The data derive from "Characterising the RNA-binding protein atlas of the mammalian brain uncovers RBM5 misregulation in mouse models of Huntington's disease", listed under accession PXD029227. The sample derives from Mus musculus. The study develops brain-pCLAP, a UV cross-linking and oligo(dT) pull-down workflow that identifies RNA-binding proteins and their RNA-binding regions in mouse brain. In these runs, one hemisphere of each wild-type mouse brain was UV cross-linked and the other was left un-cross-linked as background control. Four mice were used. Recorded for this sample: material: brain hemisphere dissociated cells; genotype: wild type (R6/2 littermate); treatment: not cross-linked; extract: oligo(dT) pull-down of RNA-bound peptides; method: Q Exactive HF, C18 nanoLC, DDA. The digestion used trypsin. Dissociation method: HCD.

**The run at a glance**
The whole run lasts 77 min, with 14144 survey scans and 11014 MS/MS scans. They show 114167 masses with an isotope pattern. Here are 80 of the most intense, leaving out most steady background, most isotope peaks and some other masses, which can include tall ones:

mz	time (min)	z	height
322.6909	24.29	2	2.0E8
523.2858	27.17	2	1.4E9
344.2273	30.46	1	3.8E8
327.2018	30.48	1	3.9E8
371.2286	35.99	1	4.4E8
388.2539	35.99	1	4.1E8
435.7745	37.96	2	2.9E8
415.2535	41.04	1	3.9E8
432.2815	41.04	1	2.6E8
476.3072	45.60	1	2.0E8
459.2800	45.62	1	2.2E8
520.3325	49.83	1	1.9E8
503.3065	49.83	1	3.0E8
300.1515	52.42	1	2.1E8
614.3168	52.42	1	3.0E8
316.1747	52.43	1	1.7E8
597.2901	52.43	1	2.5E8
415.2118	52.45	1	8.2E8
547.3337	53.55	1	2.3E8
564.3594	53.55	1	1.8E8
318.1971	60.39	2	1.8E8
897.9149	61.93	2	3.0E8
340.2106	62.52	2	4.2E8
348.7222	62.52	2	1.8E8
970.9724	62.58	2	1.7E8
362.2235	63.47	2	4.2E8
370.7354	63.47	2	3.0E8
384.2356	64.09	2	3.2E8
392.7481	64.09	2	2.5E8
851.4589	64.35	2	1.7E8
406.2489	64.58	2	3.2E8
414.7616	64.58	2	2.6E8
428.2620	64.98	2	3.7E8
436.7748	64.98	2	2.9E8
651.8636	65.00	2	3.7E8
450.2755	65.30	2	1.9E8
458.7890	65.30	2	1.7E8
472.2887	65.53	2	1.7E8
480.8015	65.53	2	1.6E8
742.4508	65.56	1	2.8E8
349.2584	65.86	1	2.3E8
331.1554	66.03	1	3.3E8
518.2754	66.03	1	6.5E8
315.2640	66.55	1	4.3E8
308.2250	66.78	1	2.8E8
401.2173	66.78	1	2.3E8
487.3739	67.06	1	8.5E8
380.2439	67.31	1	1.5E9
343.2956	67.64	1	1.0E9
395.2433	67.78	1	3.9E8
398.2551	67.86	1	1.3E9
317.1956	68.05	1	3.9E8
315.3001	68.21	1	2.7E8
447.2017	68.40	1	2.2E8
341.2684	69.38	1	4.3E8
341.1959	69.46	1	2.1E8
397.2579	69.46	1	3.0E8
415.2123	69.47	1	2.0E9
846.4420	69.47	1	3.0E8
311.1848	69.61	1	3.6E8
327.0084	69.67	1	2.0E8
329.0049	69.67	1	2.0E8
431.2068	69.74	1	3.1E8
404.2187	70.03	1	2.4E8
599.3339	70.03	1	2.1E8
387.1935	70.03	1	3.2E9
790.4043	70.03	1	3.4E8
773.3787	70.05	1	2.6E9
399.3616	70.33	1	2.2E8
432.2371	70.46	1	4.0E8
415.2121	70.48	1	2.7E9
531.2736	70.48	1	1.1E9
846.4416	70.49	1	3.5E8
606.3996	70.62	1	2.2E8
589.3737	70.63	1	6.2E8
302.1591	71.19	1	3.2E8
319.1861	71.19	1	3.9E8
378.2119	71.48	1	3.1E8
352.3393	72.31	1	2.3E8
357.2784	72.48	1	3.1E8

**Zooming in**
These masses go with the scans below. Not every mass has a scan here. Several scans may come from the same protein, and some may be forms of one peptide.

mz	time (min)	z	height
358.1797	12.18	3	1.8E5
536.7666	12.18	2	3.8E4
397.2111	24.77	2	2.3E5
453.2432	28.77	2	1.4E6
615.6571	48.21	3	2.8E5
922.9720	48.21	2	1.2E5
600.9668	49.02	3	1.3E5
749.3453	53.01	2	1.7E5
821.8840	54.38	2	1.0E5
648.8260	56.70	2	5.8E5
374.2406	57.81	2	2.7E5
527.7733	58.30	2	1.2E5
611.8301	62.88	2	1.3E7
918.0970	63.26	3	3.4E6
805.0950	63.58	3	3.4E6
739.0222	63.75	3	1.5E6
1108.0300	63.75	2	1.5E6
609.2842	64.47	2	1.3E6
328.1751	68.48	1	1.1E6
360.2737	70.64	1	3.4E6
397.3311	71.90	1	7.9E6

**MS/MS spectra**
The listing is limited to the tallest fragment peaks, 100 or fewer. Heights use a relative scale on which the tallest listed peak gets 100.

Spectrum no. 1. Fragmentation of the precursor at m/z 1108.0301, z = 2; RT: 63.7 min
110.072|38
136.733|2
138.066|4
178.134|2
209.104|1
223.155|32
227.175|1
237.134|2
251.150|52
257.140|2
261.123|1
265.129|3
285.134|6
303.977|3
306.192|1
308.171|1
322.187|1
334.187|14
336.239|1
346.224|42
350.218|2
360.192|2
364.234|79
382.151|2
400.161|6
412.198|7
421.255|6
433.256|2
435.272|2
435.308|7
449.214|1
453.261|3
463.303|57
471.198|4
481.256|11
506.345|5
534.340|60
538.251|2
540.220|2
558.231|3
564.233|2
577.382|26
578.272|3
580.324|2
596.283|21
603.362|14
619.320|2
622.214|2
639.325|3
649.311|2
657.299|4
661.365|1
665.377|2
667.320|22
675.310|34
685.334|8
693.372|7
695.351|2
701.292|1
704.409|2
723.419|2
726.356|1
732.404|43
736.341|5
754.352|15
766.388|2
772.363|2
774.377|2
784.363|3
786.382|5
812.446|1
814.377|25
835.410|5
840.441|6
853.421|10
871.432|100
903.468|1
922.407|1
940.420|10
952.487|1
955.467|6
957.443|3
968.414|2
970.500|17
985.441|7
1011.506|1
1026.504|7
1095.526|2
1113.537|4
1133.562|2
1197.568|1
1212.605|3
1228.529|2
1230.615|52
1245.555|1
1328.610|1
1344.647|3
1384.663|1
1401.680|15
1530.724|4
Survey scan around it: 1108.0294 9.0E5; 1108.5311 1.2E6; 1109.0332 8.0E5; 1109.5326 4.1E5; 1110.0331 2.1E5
Ranking:
- HIIVAC[Trioxidation]EGNPYVPVHFDASV [high]
Peak identities: y8 = 871.432 | b3 = 364.234 | b5 = 534.340 | b4 = 463.303 | y11 = 1230.615 | b2 = 251.150 | b3-18 = 346.224 | imm H = 110.072 | y6 = 675.310 | a2 = 223.155 | b7 = 814.377 | b6-18 = 667.320 | int. PVHFD = 596.283 | y9 = 970.500 | y13 = 1401.680 | int. PVH = 334.187 | int. PVHF = 481.256 | y8-18 = 853.421 | b6 = 685.334 | a4 = 435.308 | int. PYVPVH = 693.372 | b9 = 985.441 | int. HFD = 400.161 | int. HF = 285.134 | a7 = 786.382 | a5 = 506.345 | int. HFDA = 471.198 | y14 = 1530.724 | y6-18 = 657.299 | y11-18 = 1212.605 | a9 = 957.443 | y10 = 1133.562 | y5 = 538.251 | int. PYV = 360.192 | int. HF-28 = 257.140 | int. VPVH = 433.256 | b11-17 = 1228.529 | b9-17 = 968.414 | y7 = 774.377 | int. VH = 237.134 | int. PY = 261.123 | int. II = 227.175 | b11 = 1245.555 | y9-18 = 952.487 | a3 = 336.239 | y13-17 = 1384.663

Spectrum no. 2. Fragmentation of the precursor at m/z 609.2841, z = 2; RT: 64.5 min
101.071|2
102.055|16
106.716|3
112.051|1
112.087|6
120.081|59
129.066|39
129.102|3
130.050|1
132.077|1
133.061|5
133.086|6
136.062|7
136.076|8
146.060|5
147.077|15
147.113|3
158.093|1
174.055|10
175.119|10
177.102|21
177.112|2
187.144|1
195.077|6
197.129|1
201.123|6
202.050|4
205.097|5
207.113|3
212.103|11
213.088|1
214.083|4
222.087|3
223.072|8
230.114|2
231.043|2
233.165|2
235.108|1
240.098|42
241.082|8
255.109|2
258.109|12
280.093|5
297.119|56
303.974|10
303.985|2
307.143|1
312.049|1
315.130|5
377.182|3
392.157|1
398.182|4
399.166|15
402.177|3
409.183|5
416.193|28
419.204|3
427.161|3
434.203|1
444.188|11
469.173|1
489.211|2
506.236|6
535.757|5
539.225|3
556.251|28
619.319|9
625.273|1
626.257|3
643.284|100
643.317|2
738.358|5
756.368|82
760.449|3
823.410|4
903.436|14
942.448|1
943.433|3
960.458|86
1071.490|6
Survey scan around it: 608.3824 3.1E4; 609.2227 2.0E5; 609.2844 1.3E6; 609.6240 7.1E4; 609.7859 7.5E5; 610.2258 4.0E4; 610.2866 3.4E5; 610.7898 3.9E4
Ranking:
- EQGFLSYW[Dioxidation]R [high]
Peak identities: y4 = 643.284 | y7 = 960.458 | y5 = 756.368 | imm F = 120.081 | b3-18 = 297.119 | b2-18 = 240.098 | y3 = 556.251 | int. GF-28 = 177.102 | a1 = 102.055 | y6 = 903.436 | b2 = 258.109 | b4-18 = 444.188 | y1 = 175.119 | b2-17 = 241.082 | imm Y = 136.076 | y8-17 = 1071.490 | imm R-17 = 112.087 | int. LS = 201.123 | b3 = 315.130 | int. GF = 205.097 | y8-18^2 = 535.757 | y5-18 = 738.358 | y7-17 = 943.433 | y3-17 = 539.225 | y4-17 = 626.257 | a2 = 230.114 | imm Q = 101.071 | y7-18 = 942.448 | y4-18 = 625.273 | y1-17 = 158.093 | int. SYW[Dioxidation] = 469.173

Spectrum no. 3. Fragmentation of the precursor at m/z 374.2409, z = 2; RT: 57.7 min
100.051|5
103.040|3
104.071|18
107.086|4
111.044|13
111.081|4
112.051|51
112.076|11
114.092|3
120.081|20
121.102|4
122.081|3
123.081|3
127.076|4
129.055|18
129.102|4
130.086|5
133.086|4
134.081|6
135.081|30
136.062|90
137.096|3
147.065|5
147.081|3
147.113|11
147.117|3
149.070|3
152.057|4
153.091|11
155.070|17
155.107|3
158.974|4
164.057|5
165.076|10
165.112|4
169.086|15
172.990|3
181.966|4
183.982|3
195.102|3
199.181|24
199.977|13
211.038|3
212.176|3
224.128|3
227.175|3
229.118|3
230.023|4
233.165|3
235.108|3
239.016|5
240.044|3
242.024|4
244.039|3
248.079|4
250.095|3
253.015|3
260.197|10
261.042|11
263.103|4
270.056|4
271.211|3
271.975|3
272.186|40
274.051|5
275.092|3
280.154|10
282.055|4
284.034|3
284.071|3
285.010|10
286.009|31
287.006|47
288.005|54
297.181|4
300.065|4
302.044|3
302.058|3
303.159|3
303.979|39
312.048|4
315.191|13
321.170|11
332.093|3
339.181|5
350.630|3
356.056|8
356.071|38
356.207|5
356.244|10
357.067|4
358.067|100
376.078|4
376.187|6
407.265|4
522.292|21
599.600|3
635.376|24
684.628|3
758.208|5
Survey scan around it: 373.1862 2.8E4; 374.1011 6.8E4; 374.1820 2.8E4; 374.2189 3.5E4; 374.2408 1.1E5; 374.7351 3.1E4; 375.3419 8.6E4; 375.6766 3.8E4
Ranking: no confident match

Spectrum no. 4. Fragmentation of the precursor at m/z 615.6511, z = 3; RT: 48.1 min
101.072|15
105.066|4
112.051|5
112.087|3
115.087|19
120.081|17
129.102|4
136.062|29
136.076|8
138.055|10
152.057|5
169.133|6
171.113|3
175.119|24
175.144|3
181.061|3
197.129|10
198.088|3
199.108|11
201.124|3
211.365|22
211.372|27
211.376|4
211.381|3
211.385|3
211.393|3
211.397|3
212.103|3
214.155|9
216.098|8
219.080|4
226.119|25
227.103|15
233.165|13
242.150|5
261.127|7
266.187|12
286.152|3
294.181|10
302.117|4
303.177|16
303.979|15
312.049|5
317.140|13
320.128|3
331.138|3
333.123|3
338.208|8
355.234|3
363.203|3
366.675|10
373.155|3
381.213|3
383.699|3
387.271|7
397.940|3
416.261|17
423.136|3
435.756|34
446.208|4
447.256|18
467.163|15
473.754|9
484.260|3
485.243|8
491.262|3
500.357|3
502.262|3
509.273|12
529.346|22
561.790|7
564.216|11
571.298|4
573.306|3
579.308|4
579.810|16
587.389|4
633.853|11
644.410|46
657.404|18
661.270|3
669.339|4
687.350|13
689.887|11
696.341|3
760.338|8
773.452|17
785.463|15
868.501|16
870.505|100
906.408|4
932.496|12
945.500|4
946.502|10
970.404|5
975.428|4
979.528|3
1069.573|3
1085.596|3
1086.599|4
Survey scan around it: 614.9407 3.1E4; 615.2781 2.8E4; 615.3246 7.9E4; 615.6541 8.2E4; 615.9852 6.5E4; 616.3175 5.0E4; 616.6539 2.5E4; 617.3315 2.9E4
Ranking:
- AM[Oxidation]TM[Oxidation]PPVSQPEGSIVLR [very high]
Peak identities: y8 = 870.505 | y6 = 644.410 | y8^2 = 435.756 | y1 = 175.119 | y7 = 773.452 | b4 = 467.163 | imm Q = 101.072 | y14^3 = 509.273 | y13^2 = 689.887 | b5 = 564.216 | int. PPV = 294.181 | b7 = 760.338 | y3 = 387.271 | b2 = 219.080 | b3-18 = 302.117 | y5 = 587.389 | b9 = 975.428 | y10 iso1 = 1086.599 | b7-64 = 696.341 | int. PPVS = 381.213 | b6 = 661.270 | b3 = 320.128 | imm R-17 = 112.087 | y4 = 500.357 | y10 = 1085.596

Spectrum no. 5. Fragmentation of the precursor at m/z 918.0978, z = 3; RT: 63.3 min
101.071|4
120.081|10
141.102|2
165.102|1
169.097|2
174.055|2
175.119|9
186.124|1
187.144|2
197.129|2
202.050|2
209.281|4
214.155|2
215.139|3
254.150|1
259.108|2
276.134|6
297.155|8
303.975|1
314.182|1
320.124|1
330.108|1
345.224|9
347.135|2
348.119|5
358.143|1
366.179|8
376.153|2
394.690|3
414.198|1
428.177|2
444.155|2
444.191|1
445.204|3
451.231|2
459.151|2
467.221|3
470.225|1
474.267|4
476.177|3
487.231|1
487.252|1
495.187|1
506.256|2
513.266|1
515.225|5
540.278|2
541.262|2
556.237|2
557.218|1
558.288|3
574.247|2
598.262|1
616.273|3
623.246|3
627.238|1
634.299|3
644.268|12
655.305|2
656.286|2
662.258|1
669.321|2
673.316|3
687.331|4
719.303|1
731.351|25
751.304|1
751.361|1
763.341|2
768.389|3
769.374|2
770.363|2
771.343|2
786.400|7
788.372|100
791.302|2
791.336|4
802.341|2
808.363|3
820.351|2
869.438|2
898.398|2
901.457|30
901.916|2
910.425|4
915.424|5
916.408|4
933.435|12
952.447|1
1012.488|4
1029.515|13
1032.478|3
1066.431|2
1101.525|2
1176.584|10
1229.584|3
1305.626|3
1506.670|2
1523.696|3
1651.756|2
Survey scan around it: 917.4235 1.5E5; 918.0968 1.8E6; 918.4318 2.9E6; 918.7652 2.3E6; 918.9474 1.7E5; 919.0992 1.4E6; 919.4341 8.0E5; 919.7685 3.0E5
Ranking:
- ITGTNAEVM[Oxidation]PAQW[Dioxidation]EFQIGPC[Carbamidomethyl]EGIR [high]
Peak identities: y7 = 788.372 | y8 = 901.457 | y6 = 731.351 | y9 = 1029.515 | int. PAQW[Dioxidation]E = 644.268 | b9 = 933.435 | imm F = 120.081 | y10 = 1176.584 | y3 = 345.224 | y1 = 175.119 | int. PAQ = 297.155 | y6^2 = 366.179 | b8 = 786.400 | int. FQ = 276.134 | b9-18 = 915.424 | int. W[Dioxidation]E = 348.119 | int. PAQW[Dioxidation] = 515.225 | b9-17 = 916.408 | y15^2 = 910.425 | imm Q = 101.071 | y4 = 474.267 | b7 = 687.331 | int. PAQW[Dioxidation]EF = 791.336 | b8-18 = 768.389 | y7^2 = 394.690 | int. QW[Dioxidation]E = 476.177 | b6 = 558.288 | y11 = 1305.626 | b2 = 215.139 | y5 = 634.299 | y12 = 1523.696 | b12 = 1229.584 | int. QW[Dioxidation]EF = 623.246 | b11 = 1101.525 | b9-64 = 869.438 | int. PA = 169.097 | b7-18 = 669.321 | b6-17 = 541.262 | int. QW[Dioxidation] = 347.135 | a2 = 187.144 | y7-17 = 771.343 | y15-17^2 = 901.916 | b8-17 = 769.374 | int. PA-28 = 141.102 | y13 = 1651.756 | y9-18^2 = 506.256 | y12-17 = 1506.670 | y8^2 = 451.231 | b6-18 = 540.278 | b2-18 = 197.129 | int. GPC[Carbamidomethyl]E = 444.155 | y7-18 = 770.363 | int. EVM[Oxidation] = 376.153 | int. W[Dioxidation]EF = 495.187 | int. M[Oxidation]PAQ = 444.191 | b5-17 = 470.225 | b5 = 487.252 | int. W[Dioxidation]E-18 = 330.108 | int. NAEV = 414.198 | int. EVM[Oxidation]-18 = 358.143 | b3-18 = 254.150 | int. W[Dioxidation]E-28 = 320.124

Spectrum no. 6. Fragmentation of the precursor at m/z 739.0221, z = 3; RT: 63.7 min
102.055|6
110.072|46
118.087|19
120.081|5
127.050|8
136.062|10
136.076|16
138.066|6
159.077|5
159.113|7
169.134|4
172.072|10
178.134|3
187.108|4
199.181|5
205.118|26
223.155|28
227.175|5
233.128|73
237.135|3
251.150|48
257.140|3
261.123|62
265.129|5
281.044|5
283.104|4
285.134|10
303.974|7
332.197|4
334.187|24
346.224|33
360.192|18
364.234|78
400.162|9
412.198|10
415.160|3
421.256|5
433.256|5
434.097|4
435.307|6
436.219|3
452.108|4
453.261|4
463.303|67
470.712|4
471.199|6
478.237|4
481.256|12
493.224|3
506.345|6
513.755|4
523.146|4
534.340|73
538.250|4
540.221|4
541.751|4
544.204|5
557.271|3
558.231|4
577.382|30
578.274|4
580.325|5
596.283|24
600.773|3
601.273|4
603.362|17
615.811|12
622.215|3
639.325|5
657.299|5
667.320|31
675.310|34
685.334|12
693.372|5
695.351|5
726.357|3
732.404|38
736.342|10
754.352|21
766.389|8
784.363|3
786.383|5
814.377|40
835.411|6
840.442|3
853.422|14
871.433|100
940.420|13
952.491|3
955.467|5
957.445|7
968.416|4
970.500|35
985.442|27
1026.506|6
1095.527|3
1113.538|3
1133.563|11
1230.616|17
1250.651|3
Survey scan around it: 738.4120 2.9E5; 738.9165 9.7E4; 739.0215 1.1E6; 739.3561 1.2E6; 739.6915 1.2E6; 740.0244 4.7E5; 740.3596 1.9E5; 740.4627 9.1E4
The same neutral mass as scan 1, at another charge and at about the same time. The peaks in common include that scan's b7, b9, y5, y6, y8, y9, y10 and y11.
Ranking:
- HIIVAC[Trioxidation]EGNPYVPVHFDASV [high]
Peak identities: y8 = 871.433 | b3 = 364.234 | b5 = 534.340 | int. PY-28 = 233.128 | b4 = 463.303 | int. PY = 261.123 | b2 = 251.150 | imm H = 110.072 | b7 = 814.377 | y9 = 970.500 | y6 = 675.310 | b3-18 = 346.224 | b6-18 = 667.320 | a2 = 223.155 | b9 = 985.442 | y2 = 205.118 | int. PVHFD = 596.283 | int. PVH = 334.187 | y1 = 118.087 | int. PYV = 360.192 | y11 = 1230.616 | imm Y = 136.076 | y8-18 = 853.422 | y11^2 = 615.811 | b6 = 685.334 | int. PVHF = 481.256 | y10 = 1133.563 | int. GN = 172.072 | int. HF = 285.134 | int. HFD = 400.162 | a9 = 957.445 | a4 = 435.307 | int. HFDA = 471.199 | imm E = 102.055 | a5 = 506.345 | int. C[Trioxidation]E = 281.044 | imm F = 120.081 | y6-18 = 657.299 | int. VPVH = 433.256 | int. PYVPVH = 693.372 | a7 = 786.383 | int. AS = 159.077 | int. II-28 = 199.181 | int. II = 227.175 | y5 = 538.250 | b10^2 = 541.751 | y2-18 = 187.108 | int. C[Trioxidation]EGN = 452.108 | b9-17 = 968.416 | b9^2 = 493.224 | int. HF-28 = 257.140 | y8^2 = 436.219 | int. VH = 237.135 | y9-18 = 952.491

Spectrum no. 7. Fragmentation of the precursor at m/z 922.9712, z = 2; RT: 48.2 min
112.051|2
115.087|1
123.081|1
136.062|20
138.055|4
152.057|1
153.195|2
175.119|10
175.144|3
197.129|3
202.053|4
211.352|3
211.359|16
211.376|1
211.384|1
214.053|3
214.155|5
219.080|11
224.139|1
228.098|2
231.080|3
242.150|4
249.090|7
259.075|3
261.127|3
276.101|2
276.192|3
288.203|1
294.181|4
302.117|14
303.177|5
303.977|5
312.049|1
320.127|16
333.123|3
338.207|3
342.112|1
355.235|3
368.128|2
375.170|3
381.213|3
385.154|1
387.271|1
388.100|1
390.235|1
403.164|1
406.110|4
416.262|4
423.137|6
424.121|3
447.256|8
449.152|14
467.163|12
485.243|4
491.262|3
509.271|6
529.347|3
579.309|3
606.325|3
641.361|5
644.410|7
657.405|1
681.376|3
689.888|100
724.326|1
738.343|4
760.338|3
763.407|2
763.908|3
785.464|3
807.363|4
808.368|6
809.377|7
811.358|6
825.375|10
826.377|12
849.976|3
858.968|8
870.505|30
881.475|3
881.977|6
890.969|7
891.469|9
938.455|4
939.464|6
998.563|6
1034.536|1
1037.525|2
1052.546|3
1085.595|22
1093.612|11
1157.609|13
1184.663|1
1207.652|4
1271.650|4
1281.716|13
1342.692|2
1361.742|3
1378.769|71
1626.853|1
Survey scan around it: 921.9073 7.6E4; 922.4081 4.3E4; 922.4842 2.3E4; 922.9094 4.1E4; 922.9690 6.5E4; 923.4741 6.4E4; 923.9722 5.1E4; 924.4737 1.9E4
The same neutral mass as scan 4, at another charge and at about the same time. Recurring here: scan 4's b4, b7, y1, y3, y6, y8, y10 and y13^2.
Ranking:
- AM[Oxidation]TM[Oxidation]PPVSQPEGSIVLR [very high]
Peak identities: y13^2 = 689.888 | y13 = 1378.769 | y8 = 870.505 | y10 = 1085.595 | b3 = 320.127 | b3-18 = 302.117 | b4-18 = 449.152 | y12 = 1281.716 | b4 = 467.163 | b2 = 219.080 | y1 = 175.119 | parent-64^2 iso1 = 891.469 | int. M[Oxidation]T = 249.090 | parent-64^2 = 890.969 | y6 = 644.410 | y9 = 998.563 | int. PPVSQ = 509.271 | y12^2 = 641.361 | int. PPV = 294.181 | b7 = 760.338 | int. M[Oxidation]T-18 = 231.080 | y13-17 = 1361.742 | int. PV = 197.129 | y13-17^2 = 681.376 | int. PPVSQP = 606.325 | y14^2 iso1 = 763.908 | int. PPVS = 381.213 | y14^2 = 763.407 | b4-64 = 403.164 | y3 = 387.271 | y11 = 1184.663 | y2 = 288.203 | y15 = 1626.853

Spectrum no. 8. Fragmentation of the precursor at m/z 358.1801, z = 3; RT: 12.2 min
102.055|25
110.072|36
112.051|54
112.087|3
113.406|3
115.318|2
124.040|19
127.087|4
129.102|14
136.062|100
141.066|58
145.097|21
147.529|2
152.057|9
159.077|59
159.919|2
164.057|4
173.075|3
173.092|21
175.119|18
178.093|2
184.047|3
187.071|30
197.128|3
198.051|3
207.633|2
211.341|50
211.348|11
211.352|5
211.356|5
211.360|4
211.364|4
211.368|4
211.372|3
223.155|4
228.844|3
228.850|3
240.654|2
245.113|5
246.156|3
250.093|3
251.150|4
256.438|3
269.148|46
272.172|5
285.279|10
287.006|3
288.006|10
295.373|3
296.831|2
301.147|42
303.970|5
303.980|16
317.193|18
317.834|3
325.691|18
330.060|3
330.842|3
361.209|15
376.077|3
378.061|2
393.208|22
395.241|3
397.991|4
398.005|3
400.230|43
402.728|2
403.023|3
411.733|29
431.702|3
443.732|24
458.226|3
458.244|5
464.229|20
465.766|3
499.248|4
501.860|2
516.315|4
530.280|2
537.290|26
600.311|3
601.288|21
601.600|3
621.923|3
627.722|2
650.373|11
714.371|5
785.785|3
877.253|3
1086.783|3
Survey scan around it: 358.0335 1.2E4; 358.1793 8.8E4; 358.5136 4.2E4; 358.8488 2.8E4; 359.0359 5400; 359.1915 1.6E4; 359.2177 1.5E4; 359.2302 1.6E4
Ranking:
- GETALHM[Oxidation]AAR [very high]
Peak identities: a2 = 159.077 | y5-64^2 = 269.148 | y4-64 = 400.230 | y5^2 = 301.147 | imm H = 110.072 | b2 = 187.071 | y8-64^2 = 411.733 | y5-64 = 537.290 | imm E = 102.055 | y8^2 = 443.732 | y7^2 = 393.208 | y5 = 601.288 | y4 = 464.229 | y3 = 317.193 | y1 = 175.119 | y7-64^2 = 361.209 | y6-64 = 650.373 | y6 = 714.371 | y9-18^2 = 499.248 | y2 = 246.156 | imm R-17 = 112.087

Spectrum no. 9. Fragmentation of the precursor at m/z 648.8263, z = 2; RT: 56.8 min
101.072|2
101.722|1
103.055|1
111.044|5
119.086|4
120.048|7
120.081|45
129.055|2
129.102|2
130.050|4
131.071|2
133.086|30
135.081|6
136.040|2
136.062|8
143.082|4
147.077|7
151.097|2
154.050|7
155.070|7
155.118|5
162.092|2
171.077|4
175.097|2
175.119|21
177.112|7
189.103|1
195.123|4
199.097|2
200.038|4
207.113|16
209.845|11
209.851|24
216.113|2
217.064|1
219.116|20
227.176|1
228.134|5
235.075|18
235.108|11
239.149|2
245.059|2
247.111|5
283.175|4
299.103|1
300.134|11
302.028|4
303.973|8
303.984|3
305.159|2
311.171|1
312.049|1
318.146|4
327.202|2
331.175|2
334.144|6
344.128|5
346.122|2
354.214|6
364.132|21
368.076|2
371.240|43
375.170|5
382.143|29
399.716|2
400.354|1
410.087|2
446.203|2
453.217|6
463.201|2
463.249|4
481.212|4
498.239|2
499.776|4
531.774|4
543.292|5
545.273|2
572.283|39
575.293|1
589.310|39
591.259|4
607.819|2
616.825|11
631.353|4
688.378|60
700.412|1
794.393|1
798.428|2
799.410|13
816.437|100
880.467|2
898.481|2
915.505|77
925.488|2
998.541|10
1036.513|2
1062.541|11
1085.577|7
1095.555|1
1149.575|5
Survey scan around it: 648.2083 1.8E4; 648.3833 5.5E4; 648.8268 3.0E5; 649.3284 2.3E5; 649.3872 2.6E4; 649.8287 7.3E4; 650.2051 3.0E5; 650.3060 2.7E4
Ranking:
- FSM[Oxidation]VQVW[Dioxidation]PVR [high]
Peak identities: y6 = 816.437 | y7 = 915.505 | y5 = 688.378 | imm F = 120.081 | y3 = 371.240 | y4-17 = 572.283 | y4 = 589.310 | b3 = 382.143 | b3-18 = 364.132 | y1 = 175.119 | int. M[Oxidation]V-28 = 219.116 | int. SM[Oxidation] = 235.075 | a2 = 207.113 | y6-17 = 799.410 | parent-64^2 = 616.825 | b2 = 235.108 | y8 = 1062.541 | y8-64 = 998.541 | y9-64 = 1085.577 | y3-17 = 354.214 | a4 = 453.217 | int. SM[Oxidation]V = 334.144 | int. M[Oxidation]V = 247.111 | int. VQ = 228.134 | y9-64^2 = 543.292 | int. M[Oxidation]VQ = 375.170 | y9 = 1149.575 | b4 = 481.212 | y8^2 = 531.774 | b3-64 = 318.146 | b5-18 = 591.259 | y8-64^2 = 499.776 | b4-18 = 463.201 | y7-17 = 898.481 | b5-64 = 545.273 | int. QVW[Dioxidation] = 446.203 | imm Q = 101.072 | int. VQV = 327.202 | int. SM[Oxidation]-18 = 217.064 | y9^2 = 575.293

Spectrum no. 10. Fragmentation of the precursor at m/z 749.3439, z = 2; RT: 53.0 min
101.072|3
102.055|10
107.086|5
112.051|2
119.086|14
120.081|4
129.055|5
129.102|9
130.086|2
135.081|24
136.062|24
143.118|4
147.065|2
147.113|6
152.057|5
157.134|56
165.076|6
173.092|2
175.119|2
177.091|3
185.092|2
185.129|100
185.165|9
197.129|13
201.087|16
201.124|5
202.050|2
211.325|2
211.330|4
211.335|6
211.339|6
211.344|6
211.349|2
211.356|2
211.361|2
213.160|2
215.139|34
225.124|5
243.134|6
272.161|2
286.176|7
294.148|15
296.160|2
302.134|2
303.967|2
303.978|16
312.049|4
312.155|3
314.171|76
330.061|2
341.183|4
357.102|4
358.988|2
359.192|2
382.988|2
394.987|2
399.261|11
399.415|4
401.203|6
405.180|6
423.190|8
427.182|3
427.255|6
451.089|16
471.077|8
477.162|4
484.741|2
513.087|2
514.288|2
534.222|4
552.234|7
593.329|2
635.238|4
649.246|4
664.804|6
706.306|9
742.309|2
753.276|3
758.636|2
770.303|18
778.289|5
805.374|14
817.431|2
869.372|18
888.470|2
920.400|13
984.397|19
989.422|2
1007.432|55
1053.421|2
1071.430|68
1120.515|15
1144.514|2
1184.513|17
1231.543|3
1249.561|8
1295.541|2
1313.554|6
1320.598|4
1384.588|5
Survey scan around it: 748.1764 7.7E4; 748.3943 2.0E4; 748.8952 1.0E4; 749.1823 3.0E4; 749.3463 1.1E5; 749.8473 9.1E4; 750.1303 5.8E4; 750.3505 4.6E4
Ranking:
- LAEISDVW[Dioxidation]EEM[Oxidation]K [high]
Peak identities: b2 = 185.129 | b3 = 314.171 | y8 = 1071.430 | a2 = 157.134 | y8-64 = 1007.432 | int. EI-28 = 215.139 | y7 = 984.397 | y5 = 770.303 | y6 = 869.372 | y9 = 1184.513 | int. AE = 201.087 | y9-64 = 1120.515 | y2 = 294.148 | y6-64 = 805.374 | y7-64 = 920.400 | a4 = 399.261 | imm E = 102.055 | y1-18 = 129.102 | y5-64 = 706.306 | y10-64 = 1249.561 | y3 = 423.190 | a3 = 286.176 | y4 = 552.234 | y10 = 1313.554 | int. EI = 243.134 | b4 = 427.255 | y3-18 = 405.180 | y1 = 147.113 | int. AEIS = 401.203 | int. EI-18 = 225.124 | int. IS = 201.124 | y11 = 1384.588 | int. W[Dioxidation]EE = 477.162 | y11-64 = 1320.598 | y4-18 = 534.222 | y5-17 = 753.276 | y8-18 = 1053.421 | y3-64 = 359.192 | y10-18 = 1295.541 | y1-17 = 130.086 | int. SDV = 302.134 | int. AE-28 = 173.092 | b5 = 514.288 | b3-18 = 296.160

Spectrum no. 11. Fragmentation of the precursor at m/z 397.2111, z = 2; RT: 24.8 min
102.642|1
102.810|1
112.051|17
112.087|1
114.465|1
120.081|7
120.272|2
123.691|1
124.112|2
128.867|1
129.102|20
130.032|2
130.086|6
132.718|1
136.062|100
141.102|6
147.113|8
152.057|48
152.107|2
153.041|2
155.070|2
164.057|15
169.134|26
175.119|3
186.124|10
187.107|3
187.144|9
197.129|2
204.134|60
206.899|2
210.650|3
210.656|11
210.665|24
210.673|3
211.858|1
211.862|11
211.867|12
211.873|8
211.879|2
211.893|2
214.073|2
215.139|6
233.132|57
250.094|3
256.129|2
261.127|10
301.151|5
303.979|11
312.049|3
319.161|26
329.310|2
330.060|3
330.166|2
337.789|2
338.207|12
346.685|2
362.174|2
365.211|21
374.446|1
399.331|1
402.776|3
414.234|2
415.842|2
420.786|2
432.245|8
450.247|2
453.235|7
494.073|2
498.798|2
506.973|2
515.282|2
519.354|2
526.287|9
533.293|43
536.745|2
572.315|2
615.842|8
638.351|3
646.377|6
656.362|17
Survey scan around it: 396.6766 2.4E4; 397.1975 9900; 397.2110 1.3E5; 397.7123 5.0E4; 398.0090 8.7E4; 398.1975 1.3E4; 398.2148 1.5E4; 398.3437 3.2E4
Ranking:
- M[Oxidation]ITIDGK [very high]
Peak identities: y2 = 204.134 | a2 = 233.132 | y5 = 533.293 | y3 = 319.161 | parent-64^2 = 365.211 | y1-18 = 129.102 | y2-18 = 186.124 | b2 = 261.127 | b5-64 = 526.287 | y1 = 147.113 | y4 = 432.245 | y6 = 646.377 | y1-17 = 130.086 | y3-18 = 301.151 | y2-17 = 187.107 | int. TID = 330.166 | b2-64 = 197.129 | b3 = 362.174 | y5-18 = 515.282 | y4-18 = 414.234

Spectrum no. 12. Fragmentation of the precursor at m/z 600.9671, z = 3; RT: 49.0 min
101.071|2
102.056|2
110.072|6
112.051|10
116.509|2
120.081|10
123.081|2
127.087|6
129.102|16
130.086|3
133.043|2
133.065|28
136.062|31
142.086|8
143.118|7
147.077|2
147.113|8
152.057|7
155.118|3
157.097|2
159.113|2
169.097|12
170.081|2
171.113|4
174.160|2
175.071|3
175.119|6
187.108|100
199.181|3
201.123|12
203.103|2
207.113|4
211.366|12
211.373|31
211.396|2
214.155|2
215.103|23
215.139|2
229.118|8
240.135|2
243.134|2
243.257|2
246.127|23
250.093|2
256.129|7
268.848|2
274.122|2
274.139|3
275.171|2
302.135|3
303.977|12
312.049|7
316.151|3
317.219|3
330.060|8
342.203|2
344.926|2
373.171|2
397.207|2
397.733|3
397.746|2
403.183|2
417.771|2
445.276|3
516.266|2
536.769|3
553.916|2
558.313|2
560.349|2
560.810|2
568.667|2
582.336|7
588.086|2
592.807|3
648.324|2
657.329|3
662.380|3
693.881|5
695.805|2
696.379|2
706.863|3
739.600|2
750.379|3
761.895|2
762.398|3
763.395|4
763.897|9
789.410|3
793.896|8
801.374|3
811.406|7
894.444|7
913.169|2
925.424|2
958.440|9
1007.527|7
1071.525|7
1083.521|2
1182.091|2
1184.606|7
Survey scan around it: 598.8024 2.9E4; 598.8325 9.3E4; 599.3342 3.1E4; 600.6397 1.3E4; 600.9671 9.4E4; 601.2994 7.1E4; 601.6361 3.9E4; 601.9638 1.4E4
Ranking:
- DVSSVELLM[Oxidation]N[Deamidated]NHQGIK [high]
- DVSSVELLM[Oxidation]NN[Deamidated]HQGIK [very low]
Peak identities for the first candidate: a2 = 187.108 | b2 = 215.103 | y1-18 = 129.102 | y8 = 958.440 | y14^2 = 793.896 | y1 = 147.113 | y10 = 1184.606 | y7 = 811.406 | y8-64 = 894.444 | y5 = 582.336 | y9-64 = 1007.527 | y9 = 1071.525 | imm H = 110.072 | y13^2 = 750.379 | y12^2 = 706.863 | y11^2 = 657.329 | a3 = 274.139 | y14-64^2 iso1 = 762.398 | int. SVE = 316.151 | y3 = 317.219 | y1-17 = 130.086 | y10^2 = 592.807 | y4 = 445.276 | b3 = 302.135 | int. VEL = 342.203 | imm Q = 101.071 | y11-18^2 = 648.324 | y14-64^2 = 761.895 | int. SSVE = 403.183 | y6 = 696.379 | y3^2 = 159.113 | y10-64^2 = 560.810 | imm E = 102.056

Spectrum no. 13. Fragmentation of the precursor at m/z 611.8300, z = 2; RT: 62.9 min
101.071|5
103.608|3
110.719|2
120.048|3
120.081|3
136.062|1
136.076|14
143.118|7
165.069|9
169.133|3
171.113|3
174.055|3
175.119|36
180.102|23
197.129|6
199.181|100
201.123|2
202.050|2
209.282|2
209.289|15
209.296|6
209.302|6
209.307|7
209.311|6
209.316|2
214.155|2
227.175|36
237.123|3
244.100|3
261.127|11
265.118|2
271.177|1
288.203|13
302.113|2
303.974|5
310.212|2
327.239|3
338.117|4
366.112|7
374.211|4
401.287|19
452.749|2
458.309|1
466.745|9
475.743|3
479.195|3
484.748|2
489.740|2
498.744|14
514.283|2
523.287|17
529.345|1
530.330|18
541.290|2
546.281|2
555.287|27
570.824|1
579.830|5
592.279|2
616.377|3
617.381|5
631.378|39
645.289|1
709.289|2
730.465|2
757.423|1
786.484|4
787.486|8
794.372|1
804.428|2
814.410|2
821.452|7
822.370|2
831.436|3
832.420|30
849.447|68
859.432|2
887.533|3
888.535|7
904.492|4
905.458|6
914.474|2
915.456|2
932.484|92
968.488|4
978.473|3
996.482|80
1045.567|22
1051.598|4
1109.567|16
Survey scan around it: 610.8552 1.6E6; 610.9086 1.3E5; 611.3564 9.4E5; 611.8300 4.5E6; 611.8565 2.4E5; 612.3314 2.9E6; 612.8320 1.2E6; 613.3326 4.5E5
Ranking:
- ILM[Oxidation]W[Dioxidation]TELIR [high]
Peak identities: a2 = 199.181 | y7-64 = 932.484 | y7 = 996.482 | y6 = 849.447 | y5 = 631.378 | b2 = 227.175 | y1 = 175.119 | y6-17 = 832.420 | y8^2 = 555.287 | y8-64 = 1045.567 | y3 = 401.287 | y4 = 530.330 | y8-64^2 = 523.287 | y8 = 1109.567 | y7^2 = 498.744 | y2 = 288.203 | int. LM[Oxidation] = 261.127 | y7-64^2 = 466.745 | int. M[Oxidation]W[Dioxidation] = 366.112 | parent-64^2 = 579.830 | b3 = 374.211 | int. M[Oxidation]W[Dioxidation]-28 = 338.117 | int. LM[Oxidation]W[Dioxidation] = 479.195 | y6-18 = 831.436 | y7-18 = 978.473 | b6 = 822.370 | y7-18^2 = 489.740 | y8-18^2 = 546.281 | b3-64 = 310.212 | b4 = 592.279 | y2-17 = 271.177 | a6 = 794.372

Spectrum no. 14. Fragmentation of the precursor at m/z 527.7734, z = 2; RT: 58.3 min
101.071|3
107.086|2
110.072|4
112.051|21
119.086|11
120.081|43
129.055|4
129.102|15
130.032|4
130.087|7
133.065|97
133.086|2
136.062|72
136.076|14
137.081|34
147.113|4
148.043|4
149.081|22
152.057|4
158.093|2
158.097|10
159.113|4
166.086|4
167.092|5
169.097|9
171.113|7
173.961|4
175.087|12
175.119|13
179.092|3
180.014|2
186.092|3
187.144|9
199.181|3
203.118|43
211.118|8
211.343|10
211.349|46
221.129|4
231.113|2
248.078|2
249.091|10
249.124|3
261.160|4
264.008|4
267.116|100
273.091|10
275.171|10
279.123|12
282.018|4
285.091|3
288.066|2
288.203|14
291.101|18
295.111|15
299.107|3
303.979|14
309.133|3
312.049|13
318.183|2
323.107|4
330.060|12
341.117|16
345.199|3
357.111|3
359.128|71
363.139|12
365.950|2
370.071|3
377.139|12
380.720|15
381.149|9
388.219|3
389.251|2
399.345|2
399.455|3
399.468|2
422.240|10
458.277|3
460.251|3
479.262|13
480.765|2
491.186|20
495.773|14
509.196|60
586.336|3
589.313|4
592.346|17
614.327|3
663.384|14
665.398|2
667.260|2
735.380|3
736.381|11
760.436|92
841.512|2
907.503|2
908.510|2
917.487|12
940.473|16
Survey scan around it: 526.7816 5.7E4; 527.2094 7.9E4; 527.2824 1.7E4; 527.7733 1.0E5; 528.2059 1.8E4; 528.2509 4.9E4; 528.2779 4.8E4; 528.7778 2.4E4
Ranking:
- M[Oxidation]FPALGFGAK [very high]
Peak identities: a2 = 267.116 | y8 = 760.436 | imm F = 120.081 | y6 = 592.346 | y8^2 = 380.720 | y1-18 = 129.102 | b2 = 295.111 | parent-64^2 = 495.773 | y7 = 663.384 | y5 = 479.262 | y4 = 422.240 | y3 = 275.171 | y1-17 = 130.087 | y1 = 147.113 | int. LGF = 318.183 | b2-64 = 231.113 | y9 iso1 = 908.510 | y9 = 907.503

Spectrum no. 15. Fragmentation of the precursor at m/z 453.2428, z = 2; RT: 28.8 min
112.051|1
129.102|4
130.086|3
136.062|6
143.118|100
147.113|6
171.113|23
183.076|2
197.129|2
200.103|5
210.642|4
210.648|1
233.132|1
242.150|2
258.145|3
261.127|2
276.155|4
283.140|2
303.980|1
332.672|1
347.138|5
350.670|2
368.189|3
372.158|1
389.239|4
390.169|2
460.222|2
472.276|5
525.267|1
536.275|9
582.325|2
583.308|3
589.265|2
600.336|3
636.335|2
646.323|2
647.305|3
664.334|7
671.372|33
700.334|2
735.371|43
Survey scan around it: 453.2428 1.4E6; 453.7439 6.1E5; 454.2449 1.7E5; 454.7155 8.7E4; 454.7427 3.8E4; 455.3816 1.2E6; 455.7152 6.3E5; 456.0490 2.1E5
Ranking:
- GIAQM[Oxidation]LEK [very high]
Peak identities: a2 = 143.118 | y6 = 735.371 | y6-64 = 671.372 | b2 = 171.113 | y4 = 536.275 | y5 = 664.334 | y1 = 147.113 | int. AQ = 200.103 | y4-64 = 472.276 | int. AQM[Oxidation] = 347.138 | y3 = 389.239 | y2 = 276.155 | y1-18 = 129.102 | y1-17 = 130.086 | y5-17 = 647.305 | y6^2 = 368.189 | y5-64 = 600.336 | y2-18 = 258.145 | y5-18 = 646.323 | int. M[Oxidation]LE = 390.169 | int. M[Oxidation]L = 261.127 | b3 = 242.150 | int. IAQM[Oxidation] = 460.222 | int. M[Oxidation]LE-18 = 372.158 | int. M[Oxidation]L-28 = 233.132 | y5^2 = 332.672

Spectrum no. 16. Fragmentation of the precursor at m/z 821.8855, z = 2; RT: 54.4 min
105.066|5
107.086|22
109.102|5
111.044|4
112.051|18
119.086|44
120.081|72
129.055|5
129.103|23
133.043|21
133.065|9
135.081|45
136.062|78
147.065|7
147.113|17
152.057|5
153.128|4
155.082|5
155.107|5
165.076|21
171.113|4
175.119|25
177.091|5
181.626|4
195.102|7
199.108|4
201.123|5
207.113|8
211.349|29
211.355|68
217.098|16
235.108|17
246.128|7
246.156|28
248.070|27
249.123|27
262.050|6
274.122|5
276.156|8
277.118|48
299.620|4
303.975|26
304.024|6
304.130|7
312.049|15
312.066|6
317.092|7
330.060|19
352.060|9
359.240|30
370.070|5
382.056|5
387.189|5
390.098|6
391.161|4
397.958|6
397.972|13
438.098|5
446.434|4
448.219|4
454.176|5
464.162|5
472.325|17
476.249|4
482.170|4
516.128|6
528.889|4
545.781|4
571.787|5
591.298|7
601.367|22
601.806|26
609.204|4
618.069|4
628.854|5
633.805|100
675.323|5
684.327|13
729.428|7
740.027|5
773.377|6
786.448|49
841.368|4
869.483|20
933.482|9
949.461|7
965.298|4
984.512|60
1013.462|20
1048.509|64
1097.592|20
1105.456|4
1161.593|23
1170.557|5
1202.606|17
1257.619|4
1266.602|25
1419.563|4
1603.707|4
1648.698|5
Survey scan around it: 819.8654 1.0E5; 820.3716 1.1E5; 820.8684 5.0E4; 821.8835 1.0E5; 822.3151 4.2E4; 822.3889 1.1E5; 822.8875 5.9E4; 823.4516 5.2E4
Ranking:
- FSSC[Carbamidomethyl]IDM[Oxidation]GQELLAR [very high]
Peak identities: imm F = 120.081 | y9 = 1048.509 | y9-64 = 984.512 | y7 = 786.448 | y3 = 359.240 | y2 = 246.156 | y1 = 175.119 | y10 = 1161.593 | y5 = 601.367 | imm C(cam) = 133.043 | y8-64 = 869.483 | y10-64 = 1097.592 | y4 = 472.325 | b2 = 235.108 | b2-18 = 217.098 | y8 = 933.482 | a2 = 207.113 | y6 = 729.428 | b3-18 = 304.130 | b4-18 = 464.162 | a4 = 454.176 | b4 = 482.170 | y11-64 = 1257.619

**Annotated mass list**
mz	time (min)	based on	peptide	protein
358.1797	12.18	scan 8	GETALHM[Oxidation]AAR	Ank2 (or a close relative)
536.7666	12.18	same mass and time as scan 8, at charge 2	GETALHM[Oxidation]AAR	Ank2 (or a close relative)
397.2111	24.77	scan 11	M[Oxidation]ITIDGK	Rab2a
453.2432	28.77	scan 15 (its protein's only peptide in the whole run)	GIAQM[Oxidation]LEK	Csnk2b (rests on one peptide)
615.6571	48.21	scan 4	AM[Oxidation]TM[Oxidation]PPVSQPEGSIVLR	Sptbn2
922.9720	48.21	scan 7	AM[Oxidation]TM[Oxidation]PPVSQPEGSIVLR	Sptbn2
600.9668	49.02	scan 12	DVSSVELLM[Oxidation]N[Deamidated]NHQGIK (site uncertain)	Sptbn1
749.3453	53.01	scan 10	LAEISDVW[Dioxidation]EEM[Oxidation]K	Sptbn1
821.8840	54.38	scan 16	FSSC[Carbamidomethyl]IDM[Oxidation]GQELLAR	Sptbn2
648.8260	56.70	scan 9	FSM[Oxidation]VQVW[Dioxidation]PVR	Atp6v1a
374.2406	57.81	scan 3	unlabelled	-
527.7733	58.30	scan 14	M[Oxidation]FPALGFGAK	Cpne5 (or a close relative)
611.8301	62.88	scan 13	ILM[Oxidation]W[Dioxidation]TELIR	Ndufs8
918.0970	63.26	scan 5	ITGTNAEVM[Oxidation]PAQW[Dioxidation]EFQIGPC[Carbamidomethyl]EGIR	Glul
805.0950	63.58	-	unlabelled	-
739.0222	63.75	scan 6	HIIVAC[Trioxidation]EGNPYVPVHFDASV	RNASE1 of Bos taurus, a contaminant
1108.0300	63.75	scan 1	HIIVAC[Trioxidation]EGNPYVPVHFDASV	RNASE1 of Bos taurus, a contaminant
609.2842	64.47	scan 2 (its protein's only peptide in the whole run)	EQGFLSYW[Dioxidation]R	Slc25a31 (rests on one peptide)
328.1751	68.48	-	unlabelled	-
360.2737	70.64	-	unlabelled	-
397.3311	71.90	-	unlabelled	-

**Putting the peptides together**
- Scans 4, 7 and 16: 2 peptides of Spectrin beta chain (Sptbn2, Q68FG2). These scans cover residues 1963-1976 and 2352-2368 of its 2388 residues.
- Scans 10 and 12: 2 peptides of Spectrin beta chain, non-erythrocytic 1 (Sptbn1, Q62261). These scans cover residues 1037-1048 and 1942-1957 of its 2363 residues.